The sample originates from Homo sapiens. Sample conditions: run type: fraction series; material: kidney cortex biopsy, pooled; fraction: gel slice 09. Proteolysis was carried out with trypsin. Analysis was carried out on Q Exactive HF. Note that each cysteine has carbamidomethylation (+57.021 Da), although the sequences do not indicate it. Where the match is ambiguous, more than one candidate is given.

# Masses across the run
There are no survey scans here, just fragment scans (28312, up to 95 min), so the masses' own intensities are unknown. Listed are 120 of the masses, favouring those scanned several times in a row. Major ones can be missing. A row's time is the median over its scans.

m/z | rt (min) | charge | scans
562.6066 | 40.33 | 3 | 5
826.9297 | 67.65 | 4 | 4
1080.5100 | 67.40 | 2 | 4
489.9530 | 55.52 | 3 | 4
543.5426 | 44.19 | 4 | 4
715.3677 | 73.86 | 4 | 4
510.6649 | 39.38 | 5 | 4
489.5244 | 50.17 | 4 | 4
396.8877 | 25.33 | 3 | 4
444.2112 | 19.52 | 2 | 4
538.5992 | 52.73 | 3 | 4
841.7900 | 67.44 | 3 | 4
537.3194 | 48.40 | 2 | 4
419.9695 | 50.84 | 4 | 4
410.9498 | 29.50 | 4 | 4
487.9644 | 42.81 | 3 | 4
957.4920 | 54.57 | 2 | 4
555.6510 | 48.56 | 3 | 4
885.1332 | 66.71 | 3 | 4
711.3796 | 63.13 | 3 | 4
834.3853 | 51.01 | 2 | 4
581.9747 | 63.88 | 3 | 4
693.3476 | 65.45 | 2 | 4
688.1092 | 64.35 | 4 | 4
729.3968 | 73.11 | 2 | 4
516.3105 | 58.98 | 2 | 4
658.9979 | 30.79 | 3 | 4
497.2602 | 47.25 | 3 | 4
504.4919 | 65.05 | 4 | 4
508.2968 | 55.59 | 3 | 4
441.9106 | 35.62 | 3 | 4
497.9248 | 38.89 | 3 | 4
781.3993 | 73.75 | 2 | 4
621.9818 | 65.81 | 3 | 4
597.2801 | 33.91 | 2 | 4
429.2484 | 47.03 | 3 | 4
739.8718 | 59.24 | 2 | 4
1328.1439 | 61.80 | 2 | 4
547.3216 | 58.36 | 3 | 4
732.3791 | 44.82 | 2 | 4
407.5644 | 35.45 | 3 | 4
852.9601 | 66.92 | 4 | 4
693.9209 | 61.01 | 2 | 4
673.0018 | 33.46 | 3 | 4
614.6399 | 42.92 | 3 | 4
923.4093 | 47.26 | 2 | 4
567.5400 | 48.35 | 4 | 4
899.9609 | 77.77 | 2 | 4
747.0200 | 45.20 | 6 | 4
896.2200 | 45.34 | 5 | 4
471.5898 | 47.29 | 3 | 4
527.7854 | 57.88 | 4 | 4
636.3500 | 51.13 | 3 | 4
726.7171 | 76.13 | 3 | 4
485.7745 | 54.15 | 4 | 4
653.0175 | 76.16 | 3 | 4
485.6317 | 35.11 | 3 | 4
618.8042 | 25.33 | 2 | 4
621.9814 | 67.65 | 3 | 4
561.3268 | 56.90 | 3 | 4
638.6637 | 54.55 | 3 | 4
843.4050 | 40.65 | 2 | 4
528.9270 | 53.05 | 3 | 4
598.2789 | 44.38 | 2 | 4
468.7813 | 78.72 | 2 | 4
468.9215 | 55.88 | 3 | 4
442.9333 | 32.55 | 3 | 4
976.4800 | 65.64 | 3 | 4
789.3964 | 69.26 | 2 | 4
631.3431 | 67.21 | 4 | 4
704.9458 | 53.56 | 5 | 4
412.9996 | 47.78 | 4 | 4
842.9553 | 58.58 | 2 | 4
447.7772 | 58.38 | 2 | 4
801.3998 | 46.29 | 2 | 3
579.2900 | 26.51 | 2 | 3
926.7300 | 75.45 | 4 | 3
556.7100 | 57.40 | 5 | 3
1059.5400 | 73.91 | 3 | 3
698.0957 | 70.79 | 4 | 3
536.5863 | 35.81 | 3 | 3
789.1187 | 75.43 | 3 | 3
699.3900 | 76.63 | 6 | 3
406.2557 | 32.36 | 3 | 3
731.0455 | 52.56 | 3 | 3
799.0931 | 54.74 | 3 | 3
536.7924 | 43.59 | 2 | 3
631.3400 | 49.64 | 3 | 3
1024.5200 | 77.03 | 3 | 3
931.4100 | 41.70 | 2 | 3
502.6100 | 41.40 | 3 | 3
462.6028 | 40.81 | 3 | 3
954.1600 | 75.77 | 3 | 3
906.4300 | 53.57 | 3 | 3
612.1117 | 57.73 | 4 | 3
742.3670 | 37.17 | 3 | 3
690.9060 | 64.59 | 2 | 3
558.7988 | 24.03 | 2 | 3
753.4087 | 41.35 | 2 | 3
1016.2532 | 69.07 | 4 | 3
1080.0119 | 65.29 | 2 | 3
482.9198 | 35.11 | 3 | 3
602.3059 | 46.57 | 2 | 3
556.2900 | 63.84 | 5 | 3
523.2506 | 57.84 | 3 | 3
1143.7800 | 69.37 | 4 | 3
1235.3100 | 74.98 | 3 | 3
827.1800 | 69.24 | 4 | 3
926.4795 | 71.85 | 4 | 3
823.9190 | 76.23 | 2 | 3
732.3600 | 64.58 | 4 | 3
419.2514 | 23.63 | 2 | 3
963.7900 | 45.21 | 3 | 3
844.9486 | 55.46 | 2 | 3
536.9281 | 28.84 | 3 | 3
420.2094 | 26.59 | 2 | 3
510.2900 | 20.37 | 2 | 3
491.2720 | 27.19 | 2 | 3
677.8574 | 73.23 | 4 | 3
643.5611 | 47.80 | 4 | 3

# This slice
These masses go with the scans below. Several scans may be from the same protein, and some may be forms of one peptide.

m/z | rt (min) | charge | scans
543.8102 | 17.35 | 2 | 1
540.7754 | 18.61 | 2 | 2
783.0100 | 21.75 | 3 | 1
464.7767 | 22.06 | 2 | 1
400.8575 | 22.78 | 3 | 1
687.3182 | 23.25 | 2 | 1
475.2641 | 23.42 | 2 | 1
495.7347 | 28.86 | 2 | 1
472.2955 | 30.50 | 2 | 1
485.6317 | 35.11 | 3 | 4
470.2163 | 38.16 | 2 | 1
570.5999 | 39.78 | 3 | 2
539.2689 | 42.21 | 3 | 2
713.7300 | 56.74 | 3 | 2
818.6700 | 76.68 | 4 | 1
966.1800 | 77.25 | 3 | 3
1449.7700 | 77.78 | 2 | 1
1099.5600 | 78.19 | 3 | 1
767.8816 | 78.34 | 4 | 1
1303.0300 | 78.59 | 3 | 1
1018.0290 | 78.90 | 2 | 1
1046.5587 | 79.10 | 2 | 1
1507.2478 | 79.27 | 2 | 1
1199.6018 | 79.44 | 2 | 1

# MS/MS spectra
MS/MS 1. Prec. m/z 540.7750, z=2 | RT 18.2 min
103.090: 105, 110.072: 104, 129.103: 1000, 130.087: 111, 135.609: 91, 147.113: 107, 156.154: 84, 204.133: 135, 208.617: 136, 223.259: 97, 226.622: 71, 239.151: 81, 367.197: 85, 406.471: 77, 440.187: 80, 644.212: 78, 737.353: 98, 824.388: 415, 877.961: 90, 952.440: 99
Fragment assignments:
129.10 → y1-H2O
130.09 → y1-NH3
147.11 → y1
204.13 → y2
239.15 → b2-H2O
367.20 → y3
737.35 → y8
824.39 → y9
952.44 → y10
Match: KQSGGAGQYGK 99%

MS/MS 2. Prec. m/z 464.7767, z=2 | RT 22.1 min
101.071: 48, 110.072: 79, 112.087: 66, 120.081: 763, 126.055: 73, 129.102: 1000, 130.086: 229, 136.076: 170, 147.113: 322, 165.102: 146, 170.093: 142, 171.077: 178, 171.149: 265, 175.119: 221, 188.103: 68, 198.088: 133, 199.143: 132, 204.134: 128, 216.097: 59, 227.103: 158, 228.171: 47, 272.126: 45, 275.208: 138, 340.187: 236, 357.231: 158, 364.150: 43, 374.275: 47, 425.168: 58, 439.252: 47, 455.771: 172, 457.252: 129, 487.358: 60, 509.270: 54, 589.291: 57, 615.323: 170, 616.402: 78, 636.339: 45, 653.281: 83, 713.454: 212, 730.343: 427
Fragment assignments:
101.07 → a1
129.10 → y1-H2O
130.09 → y1-NH3
147.11 → y1
188.10 → a2
198.09 → b2-H2O
216.10 → b2
275.21 → y2
340.19 → internal-PEL
357.23 → y6++
374.28 → y3
425.17 → b4-NH3
439.25 → internal-PELV
455.77 → prec-H2O++
487.36 → y4
616.40 → y5
636.34 → b6-H2O
713.45 → y6
Match: QSPELVKK 99%

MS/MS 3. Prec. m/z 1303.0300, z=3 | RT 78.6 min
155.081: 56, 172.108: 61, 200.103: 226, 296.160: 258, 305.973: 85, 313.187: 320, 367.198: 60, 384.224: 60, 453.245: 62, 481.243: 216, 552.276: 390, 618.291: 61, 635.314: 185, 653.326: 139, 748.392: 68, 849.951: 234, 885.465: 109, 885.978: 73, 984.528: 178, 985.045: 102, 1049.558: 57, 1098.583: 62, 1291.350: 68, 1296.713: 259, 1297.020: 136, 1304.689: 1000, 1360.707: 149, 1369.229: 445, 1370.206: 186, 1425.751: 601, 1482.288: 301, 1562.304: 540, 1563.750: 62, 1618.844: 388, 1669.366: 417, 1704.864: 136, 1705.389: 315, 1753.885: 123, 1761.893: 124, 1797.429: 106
Fragment assignments:
172.11 → a2
200.10 → b2
296.16 → b3-NH3
313.19 → b3
367.20 → b4-NH3
384.22 → b4
552.28 → b6-NH3
653.33 → b7-NH3
849.95 → y15++
885.47 → y16++
984.53 → y18++
1098.58 → y20++
1297.02 → prec-NH3+++
1304.69 → y24++
1360.71 → y25-NH3++
1369.23 → y25++
1425.75 → y26++
1482.29 → y27++
1562.30 → y28++
1618.84 → y29++
1669.37 → y30++
1704.86 → y31++
1761.89 → y32++
1797.43 → y33++
Match: QALANATLCILEPIMAVEVVAPNEFQGQVIAGINRR as its M+1 isotope 85%

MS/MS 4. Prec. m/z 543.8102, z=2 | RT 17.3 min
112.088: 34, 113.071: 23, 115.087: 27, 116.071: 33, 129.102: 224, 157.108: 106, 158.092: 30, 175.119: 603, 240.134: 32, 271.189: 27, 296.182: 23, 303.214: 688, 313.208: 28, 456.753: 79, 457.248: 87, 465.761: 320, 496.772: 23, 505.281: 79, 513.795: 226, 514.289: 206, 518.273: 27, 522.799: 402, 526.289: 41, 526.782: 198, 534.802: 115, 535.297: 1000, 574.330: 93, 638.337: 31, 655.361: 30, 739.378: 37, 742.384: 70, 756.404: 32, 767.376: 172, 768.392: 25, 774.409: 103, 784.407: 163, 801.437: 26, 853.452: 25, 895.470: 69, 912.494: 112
Fragment assignments:
112.09 → Imm-R-NH3
157.11 → y1-H2O
158.09 → y1-NH3
175.12 → y1
296.18 → b2-NH3
313.21 → b2
456.75 → b9++
457.25 → y9-NH3++
465.76 → y9++
534.80 → prec-H2O++
535.30 → prec-NH3++
574.33 → y6
756.40 → y8-H2O
774.41 → y8
895.47 → b9-NH3
912.49 → b9
Match: RRAEASAAVR 98%

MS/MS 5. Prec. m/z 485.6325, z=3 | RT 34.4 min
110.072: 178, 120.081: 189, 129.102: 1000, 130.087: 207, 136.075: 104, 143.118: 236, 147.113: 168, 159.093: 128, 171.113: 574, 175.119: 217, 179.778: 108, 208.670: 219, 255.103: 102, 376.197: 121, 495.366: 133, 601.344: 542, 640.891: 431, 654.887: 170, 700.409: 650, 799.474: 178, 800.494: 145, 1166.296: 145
Fragment assignments: no assignments
Match: no peptide assigned

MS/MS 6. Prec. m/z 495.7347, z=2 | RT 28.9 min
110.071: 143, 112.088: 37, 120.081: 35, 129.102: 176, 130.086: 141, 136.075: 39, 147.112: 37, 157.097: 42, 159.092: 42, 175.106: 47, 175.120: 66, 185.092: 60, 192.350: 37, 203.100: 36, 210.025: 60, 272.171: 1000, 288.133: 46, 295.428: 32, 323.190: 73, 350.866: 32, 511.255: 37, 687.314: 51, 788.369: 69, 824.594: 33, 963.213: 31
Fragment assignments:
112.09 → Imm-R-NH3
159.09 → Imm-W
175.11 → a2
175.12 → y1
185.09 → b2-H2O
203.10 → b2
272.17 → y2
288.13 → internal-TW
687.31 → y5
788.37 → y6
Match: TTTWNDPR 99%

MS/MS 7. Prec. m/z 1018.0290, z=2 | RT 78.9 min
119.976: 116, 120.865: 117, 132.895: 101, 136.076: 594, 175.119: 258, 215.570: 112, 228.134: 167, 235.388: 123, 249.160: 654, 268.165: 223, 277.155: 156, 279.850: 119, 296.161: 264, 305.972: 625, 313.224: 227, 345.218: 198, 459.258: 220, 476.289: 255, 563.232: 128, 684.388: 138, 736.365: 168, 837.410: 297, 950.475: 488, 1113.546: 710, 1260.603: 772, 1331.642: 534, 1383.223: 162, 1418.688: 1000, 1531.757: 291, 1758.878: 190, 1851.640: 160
Fragment assignments:
136.08 → Imm-Y
175.12 → y1
228.13 → internal-IGG
249.16 → a2
277.16 → b2
736.37 → y6
837.41 → y7
950.48 → y8
1113.55 → y9
1260.60 → y10
1331.64 → y11
1418.69 → y12
1531.76 → y13
1758.88 → y16
Match: YIGGLLSAFYLTGEEVFR 99%

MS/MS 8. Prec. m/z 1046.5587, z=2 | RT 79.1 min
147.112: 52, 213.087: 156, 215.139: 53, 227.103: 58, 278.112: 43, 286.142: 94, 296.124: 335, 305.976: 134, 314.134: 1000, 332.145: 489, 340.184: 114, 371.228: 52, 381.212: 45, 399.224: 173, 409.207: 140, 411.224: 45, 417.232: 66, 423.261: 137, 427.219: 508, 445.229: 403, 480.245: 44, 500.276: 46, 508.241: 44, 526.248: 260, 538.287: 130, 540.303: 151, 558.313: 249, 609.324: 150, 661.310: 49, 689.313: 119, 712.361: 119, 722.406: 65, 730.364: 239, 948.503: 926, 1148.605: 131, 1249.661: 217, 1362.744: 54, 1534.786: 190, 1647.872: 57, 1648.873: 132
Fragment assignments:
147.11 → y1
213.09 → b2-H2O
215.14 → internal-TI
227.10 → internal-PE
286.14 → internal-LGD
314.13 → b3-H2O
332.15 → b3
340.18 → internal-IPE
399.22 → internal-ILGD
411.22 → internal-PELA
417.23 → a4
423.26 → y3
427.22 → b4-H2O
445.23 → b4
526.25 → internal-PELAD
538.29 → y4
540.30 → b5-H2O
558.31 → b5
609.32 → y5
689.31 → internal-PELADY
722.41 → y6
730.36 → b7
948.50 → y8
1148.61 → y10
1249.66 → y11
1362.74 → y12
1534.79 → y14
1647.87 → y15
Match: [Acetyl]-TSTILGDITSIPELADYIK 90%

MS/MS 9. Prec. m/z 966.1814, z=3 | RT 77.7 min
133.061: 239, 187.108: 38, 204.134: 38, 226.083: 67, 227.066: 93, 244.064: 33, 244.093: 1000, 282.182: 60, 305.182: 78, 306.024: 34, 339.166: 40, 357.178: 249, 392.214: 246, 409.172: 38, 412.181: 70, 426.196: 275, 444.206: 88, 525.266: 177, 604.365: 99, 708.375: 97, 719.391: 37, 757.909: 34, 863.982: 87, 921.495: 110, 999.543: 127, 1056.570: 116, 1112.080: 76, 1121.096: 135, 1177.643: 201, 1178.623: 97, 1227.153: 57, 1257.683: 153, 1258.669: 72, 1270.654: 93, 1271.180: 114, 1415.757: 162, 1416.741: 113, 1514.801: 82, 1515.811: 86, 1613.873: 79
Fragment assignments:
187.11 → y2-NH3
204.13 → y2
226.08 → b2-H2O
227.07 → b2-NH3
244.09 → b2
305.18 → y3
339.17 → b3-H2O
357.18 → b3
392.21 → y4
426.20 → b4-H2O
444.21 → b4
525.27 → b5-H2O
604.37 → y6
708.38 → y14++
719.39 → y7
757.91 → y15++
863.98 → y17++
921.50 → y18++
999.54 → y20++
1056.57 → y21++
1112.08 → y22-H2O++
1121.10 → y22++
1177.64 → y23++
1227.15 → y24++
1257.68 → y12
1415.76 → y14
1514.80 → y15
1515.81 → y15 isotope
1613.87 → y16
Match: DQLSVLENGVDIVVGTPGRLDDLVSTGK 99%

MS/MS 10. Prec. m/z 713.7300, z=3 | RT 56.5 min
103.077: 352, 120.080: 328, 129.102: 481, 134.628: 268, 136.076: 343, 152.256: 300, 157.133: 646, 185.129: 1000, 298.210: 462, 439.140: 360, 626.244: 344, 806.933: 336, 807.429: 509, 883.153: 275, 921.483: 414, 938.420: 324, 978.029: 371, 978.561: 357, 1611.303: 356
Fragment assignments:
129.10 → y1-H2O
157.13 → a2
185.13 → b2
298.21 → b3
807.43 → y14++
921.48 → y16++
978.03 → y17++
Match: ALIVEPSRELAEQTLN[Deamidated]NIK 30%; or ALIVEPSRELAEQTLNN[Deamidated]IK 20%; or ALIVEPSRELAEQ[Deamidated]TLNNIK 5%

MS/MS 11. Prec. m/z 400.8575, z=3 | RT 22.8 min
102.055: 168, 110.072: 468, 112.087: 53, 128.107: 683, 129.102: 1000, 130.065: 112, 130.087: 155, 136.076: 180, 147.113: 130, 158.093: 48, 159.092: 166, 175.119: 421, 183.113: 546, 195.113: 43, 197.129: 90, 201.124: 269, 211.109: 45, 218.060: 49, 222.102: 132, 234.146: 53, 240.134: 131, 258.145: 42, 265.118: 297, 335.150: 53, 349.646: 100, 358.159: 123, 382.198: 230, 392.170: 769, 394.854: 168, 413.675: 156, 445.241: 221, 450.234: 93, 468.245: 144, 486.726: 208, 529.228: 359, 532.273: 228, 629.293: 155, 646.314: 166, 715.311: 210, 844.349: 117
Fragment assignments:
102.06 → a1
110.07 → Imm-H
112.09 → Imm-R-NH3
158.09 → y1-NH3
159.09 → Imm-W
175.12 → y1
201.12 → a2
211.11 → b2-H2O
218.06 → internal-GC
240.13 → internal-KE-H2O
258.15 → internal-KE
265.12 → y4++
335.15 → y2
349.65 → y5-NH3++
358.16 → y5++
392.17 → y3
394.85 → prec-H2O+++
413.68 → y6-H2O++
468.25 → b4-H2O
486.73 → y7++
529.23 → y4
715.31 → y5
844.35 → y6
Match: EVKEWHGCR 99%

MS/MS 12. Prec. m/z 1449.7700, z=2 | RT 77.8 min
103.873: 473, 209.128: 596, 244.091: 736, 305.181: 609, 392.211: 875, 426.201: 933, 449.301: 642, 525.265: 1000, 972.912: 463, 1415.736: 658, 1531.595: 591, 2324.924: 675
Fragment assignments:
244.09 → b2
305.18 → y3
392.21 → y4
426.20 → b4-H2O
525.27 → b5-H2O
1415.74 → y14
Match: DQLSVLENGVDIVVGTPGRLDDLVSTGK as its M+2 isotope 40%; or DQLSVLEN[Deamidated]GVDIVVGTPGRLDDLVSTGK as its M+1 isotope 20%

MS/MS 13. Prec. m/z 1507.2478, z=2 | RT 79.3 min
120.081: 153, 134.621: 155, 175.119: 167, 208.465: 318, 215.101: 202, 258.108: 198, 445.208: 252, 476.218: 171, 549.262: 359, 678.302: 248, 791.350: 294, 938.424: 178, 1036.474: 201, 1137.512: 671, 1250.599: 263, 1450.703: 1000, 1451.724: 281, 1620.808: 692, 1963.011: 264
Fragment assignments:
120.08 → Imm-F
175.12 → y1
215.10 → b2
258.11 → internal-QE
445.21 → b4-H2O
549.26 → y5
678.30 → y6
791.35 → b7
938.42 → b8
1036.47 → y9
1137.51 → y10
1250.60 → y11
1450.70 → b13
1620.81 → y15
1963.01 → y18
Match: DVTFAQEFINLDGISLLTQMVESGTER 90%

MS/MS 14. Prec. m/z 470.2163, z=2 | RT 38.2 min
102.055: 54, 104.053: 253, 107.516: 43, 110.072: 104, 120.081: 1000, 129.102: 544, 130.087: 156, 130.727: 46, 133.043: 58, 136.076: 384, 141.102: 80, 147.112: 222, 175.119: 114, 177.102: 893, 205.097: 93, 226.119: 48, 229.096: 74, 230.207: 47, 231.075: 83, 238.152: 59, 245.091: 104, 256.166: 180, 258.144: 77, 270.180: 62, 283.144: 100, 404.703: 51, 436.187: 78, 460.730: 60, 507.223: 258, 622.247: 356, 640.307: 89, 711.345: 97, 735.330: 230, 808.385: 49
Fragment assignments:
102.06 → Imm-E
120.08 → Imm-F
129.10 → y1-H2O
130.09 → y1-NH3
133.04 → Imm-C(cam)
147.11 → y1
177.10 → a2
205.10 → b2
258.14 → y2-H2O
436.19 → y3
507.22 → y4
622.25 → y5
735.33 → y6
Match: GFLDACEK 99%

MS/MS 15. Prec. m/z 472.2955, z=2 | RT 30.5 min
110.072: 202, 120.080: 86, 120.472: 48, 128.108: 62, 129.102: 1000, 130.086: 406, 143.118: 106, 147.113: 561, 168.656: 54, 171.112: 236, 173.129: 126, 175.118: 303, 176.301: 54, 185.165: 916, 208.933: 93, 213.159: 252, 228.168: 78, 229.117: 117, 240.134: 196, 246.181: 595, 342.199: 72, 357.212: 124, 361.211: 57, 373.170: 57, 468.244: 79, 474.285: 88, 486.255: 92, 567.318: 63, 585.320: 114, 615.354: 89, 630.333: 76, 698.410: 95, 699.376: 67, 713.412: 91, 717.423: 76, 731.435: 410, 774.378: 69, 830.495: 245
Fragment assignments:
129.10 → y1-H2O
130.09 → y1-NH3
147.11 → y1
185.17 → a2
213.16 → b2
229.12 → internal-VE
246.18 → y2
342.20 → b3
357.21 → y6-H2O++
361.21 → y3
474.29 → y4
486.26 → internal-EKLD
698.41 → b6
713.41 → y6-H2O
731.44 → y6
830.50 → y7
Match: LVEKLDVK 99%

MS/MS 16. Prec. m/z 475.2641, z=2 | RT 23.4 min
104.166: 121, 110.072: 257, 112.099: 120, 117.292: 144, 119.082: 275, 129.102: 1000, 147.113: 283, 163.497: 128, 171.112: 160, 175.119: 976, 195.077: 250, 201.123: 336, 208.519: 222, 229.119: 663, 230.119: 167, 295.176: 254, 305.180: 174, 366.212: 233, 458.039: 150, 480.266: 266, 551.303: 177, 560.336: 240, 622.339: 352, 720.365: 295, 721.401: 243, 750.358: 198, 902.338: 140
Fragment assignments:
110.07 → Imm-H
171.11 → internal-VA
175.12 → y1
201.12 → a2
229.12 → b2
480.27 → y4
551.30 → y5
622.34 → y6
721.40 → y7
Match: VEVAAPAHR 99%

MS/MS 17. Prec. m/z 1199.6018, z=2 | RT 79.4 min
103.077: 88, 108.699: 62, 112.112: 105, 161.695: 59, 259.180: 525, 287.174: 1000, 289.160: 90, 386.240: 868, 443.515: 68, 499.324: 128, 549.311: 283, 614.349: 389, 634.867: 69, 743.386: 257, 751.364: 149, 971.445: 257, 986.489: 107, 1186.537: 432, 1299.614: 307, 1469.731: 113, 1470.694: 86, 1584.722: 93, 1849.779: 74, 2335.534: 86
Fragment assignments:
259.18 → a2
287.17 → b2
289.16 → y2
386.24 → b3
499.32 → b4
549.31 → y4
614.35 → b5
743.39 → b6
751.36 → y6
971.45 → y8
986.49 → b9
1186.54 → y10
1299.61 → y11
1469.73 → y13
1584.72 → y14
Match: [Delta:H(2)C(2)]-FLVLDEADGLLSQGYSDFINR 90%

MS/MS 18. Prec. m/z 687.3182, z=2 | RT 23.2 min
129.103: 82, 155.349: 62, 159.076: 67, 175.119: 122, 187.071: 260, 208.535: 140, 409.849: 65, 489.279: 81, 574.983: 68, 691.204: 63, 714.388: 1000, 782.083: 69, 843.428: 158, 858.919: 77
Fragment assignments:
159.08 → a2
175.12 → y1
187.07 → b2
489.28 → y4
714.39 → y6
843.43 → y7
Match: ADESQEPQSQVR 90%

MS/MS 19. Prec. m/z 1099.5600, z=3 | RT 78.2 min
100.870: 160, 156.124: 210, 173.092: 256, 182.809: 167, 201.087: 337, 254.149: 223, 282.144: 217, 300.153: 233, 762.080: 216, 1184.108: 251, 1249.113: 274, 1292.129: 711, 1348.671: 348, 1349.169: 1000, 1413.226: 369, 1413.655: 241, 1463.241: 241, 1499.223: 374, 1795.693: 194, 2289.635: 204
Fragment assignments:
173.09 → a2
201.09 → b2
282.14 → b3-H2O
300.15 → b3
1184.11 → y18++
1292.13 → y20++
1348.67 → y21++
1349.17 → y21++ isotope
1463.24 → y23++
Match: EAVATQLSESYYILRPEVVESYMYLWR as its M+1 isotope 55%

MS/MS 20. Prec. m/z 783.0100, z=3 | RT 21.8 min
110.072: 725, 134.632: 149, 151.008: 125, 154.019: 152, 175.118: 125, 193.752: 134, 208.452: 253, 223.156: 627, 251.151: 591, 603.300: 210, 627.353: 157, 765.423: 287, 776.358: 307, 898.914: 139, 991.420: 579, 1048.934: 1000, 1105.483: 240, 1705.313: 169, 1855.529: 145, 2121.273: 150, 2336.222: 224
Fragment assignments:
110.07 → Imm-H
175.12 → y1
223.16 → a2
251.15 → b2
603.30 → y12++
776.36 → y16++
991.42 → y20++
1048.93 → y21++
1105.48 → y22++
Match: HLDGEEDGSSDQSQASGTTGGRR 90%

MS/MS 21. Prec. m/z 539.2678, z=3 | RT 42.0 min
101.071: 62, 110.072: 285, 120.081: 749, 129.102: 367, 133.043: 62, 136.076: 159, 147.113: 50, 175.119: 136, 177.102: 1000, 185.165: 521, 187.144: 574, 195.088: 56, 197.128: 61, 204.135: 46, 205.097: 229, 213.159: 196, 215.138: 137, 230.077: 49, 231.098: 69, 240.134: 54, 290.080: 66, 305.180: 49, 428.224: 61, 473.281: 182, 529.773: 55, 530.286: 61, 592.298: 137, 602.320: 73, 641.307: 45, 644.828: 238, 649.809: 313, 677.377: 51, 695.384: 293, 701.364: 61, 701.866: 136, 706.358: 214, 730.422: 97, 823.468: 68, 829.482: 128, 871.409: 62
Fragment assignments:
110.07 → Imm-H
120.08 → Imm-F
129.10 → y1-H2O
133.04 → Imm-C(cam)
147.11 → y1
177.10 → a2
195.09 → internal-GH
205.10 → b2
290.08 → internal-CE
428.22 → y4
592.30 → y11++
649.81 → y12++
677.38 → y7-H2O
695.38 → y7
706.36 → y13++
823.47 → y8
Match: GFLDACEKGPLSGHK 99%

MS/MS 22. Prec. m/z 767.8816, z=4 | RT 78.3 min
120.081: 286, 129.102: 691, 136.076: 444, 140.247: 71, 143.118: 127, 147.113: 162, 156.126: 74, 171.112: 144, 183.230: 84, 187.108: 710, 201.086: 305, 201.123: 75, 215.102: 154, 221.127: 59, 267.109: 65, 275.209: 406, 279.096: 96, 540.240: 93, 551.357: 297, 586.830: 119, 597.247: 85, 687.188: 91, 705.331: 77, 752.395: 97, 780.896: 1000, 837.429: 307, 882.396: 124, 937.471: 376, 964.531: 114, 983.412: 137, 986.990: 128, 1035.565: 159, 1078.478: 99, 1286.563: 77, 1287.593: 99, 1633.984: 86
Fragment assignments:
120.08 → Imm-F
129.10 → y1-H2O
136.08 → Imm-Y
143.12 → internal-VA-CO
147.11 → y1
171.11 → internal-VA
187.11 → a2
201.09 → internal-AE
215.10 → b2
267.11 → internal-EH
275.21 → y2
279.10 → internal-YD
540.24 → b5-H2O
551.36 → y4
586.83 → y10++
705.33 → b6
752.40 → y13++
780.90 → y14++
837.43 → y15++
937.47 → y17++
964.53 → y8
983.41 → b8
1035.57 → y9
1078.48 → b9-H2O
Match: DVQNTFYDIVAELGAMEHAQAVDYIKK 99%

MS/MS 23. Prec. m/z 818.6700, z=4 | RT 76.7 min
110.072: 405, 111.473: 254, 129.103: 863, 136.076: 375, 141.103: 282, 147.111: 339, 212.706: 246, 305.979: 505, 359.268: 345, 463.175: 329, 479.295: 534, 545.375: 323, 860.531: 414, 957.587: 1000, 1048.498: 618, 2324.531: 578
Fragment assignments:
110.07 → Imm-H
129.10 → y1-H2O
136.08 → Imm-Y
147.11 → y1
359.27 → y3
479.30 → y9++
545.38 → y5
860.53 → y8
957.59 → y9
1048.50 → b19++
Match: AAGVLN[Deamidated]YLKDTFTHTPSYDMSPAMLSVLVK as its M+1 isotope 40%; or AAGVLNYLKDTFTHTPSYDMSPAMLSVLVK as its M+2 isotope 20%

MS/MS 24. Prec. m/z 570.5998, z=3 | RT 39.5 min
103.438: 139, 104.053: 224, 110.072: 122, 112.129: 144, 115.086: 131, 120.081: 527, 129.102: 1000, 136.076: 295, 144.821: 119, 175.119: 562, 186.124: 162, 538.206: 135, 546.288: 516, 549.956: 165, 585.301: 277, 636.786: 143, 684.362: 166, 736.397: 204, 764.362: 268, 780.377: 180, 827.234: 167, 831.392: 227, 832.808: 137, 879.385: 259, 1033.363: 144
Fragment assignments:
104.05 → Imm-M
175.12 → y1
186.12 → b2
546.29 → y4
585.30 → b7
684.36 → b8
764.36 → y6
831.39 → b9
879.39 → y7
Match: GKDGVGAVM[Oxidation]DSMELER 90%

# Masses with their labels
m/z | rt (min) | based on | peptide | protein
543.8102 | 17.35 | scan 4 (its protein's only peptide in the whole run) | RRAEASAAVR | FOXI2 (rests on one peptide)
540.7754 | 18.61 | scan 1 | KQSGGAGQYGK | GFM1
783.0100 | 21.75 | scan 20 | HLDGEEDGSSDQSQASGTTGGRR | MAGED2
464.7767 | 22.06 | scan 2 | QSPELVKK | OS9
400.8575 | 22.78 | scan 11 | EVKEWHGCR | DDX1
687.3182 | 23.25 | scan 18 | ADESQEPQSQVR | MAN1C1
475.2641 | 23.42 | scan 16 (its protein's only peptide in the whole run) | VEVAAPAHR | ATXN1L (rests on one peptide)
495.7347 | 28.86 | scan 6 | TTTWNDPR | BAG3
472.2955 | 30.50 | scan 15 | LVEKLDVK | FERMT2
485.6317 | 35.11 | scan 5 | unknown | -
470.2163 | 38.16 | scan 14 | GFLDACEK | GFM1
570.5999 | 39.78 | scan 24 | GKDGVGAVM[Oxidation]DSMELER | GFM1
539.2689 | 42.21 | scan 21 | GFLDACEKGPLSGHK | GFM1
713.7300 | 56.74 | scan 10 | ALIVEPSRELAEQTLN[Deamidated]NIK (only a guess) | DDX1, if the peptide is right
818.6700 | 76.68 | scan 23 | AAGVLN[Deamidated]YLKDTFTHTPSYDMSPAMLSVLVK as its M+1 isotope (only a guess) | RHPN2, if the peptide is right
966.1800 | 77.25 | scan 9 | DQLSVLENGVDIVVGTPGRLDDLVSTGK | DDX1
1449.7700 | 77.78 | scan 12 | DQLSVLENGVDIVVGTPGRLDDLVSTGK as its M+2 isotope (only a guess) | DDX1, if the peptide is right
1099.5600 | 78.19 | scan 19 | EAVATQLSESYYILRPEVVESYMYLWR as its M+1 isotope (uncertain) | MAN1C1, if the peptide is right
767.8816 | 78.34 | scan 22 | DVQNTFYDIVAELGAMEHAQAVDYIKK | POR
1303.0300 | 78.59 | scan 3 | QALANATLCILEPIMAVEVVAPNEFQGQVIAGINRR as its M+1 isotope | GFM1
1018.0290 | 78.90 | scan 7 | YIGGLLSAFYLTGEEVFR | MAN1C1
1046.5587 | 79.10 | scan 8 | [Acetyl]-TSTILGDITSIPELADYIK | FERMT2
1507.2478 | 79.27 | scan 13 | DVTFAQEFINLDGISLLTQMVESGTER | ELMO1
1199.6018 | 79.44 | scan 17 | [Delta:H(2)C(2)]-FLVLDEADGLLSQGYSDFINR | DDX1

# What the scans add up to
- Scans 1, 3, 14, 21 and 24: 5 peptides of Elongation factor G, mitochondrial (GFM1, Q96RP9). These scans cover residues 81-96, 541-551, 589-603 and 636-671 of its 751 residues.
- Scans 7 and 18: 2 peptides of Mannosyl-oligosaccharide 1,2-alpha-mannosidase IC (MAN1C1, Q9NR34). These scans cover residues 161-172 and 264-281 of its 630 residues. Scan 19 may belong here too.
- Scans 8 and 15: 2 peptides of Fermitin family homolog 2 (FERMT2, Q96AC1). These scans cover residues 48-55 and 362-380 of its 680 residues.
- Scans 9, 11 and 17: 3 peptides of ATP-dependent RNA helicase DDX1 (DDX1, Q92499). These scans cover residues 115-123, 331-358 and 366-386 of its 740 residues. Scans 10 and 12 may belong here too.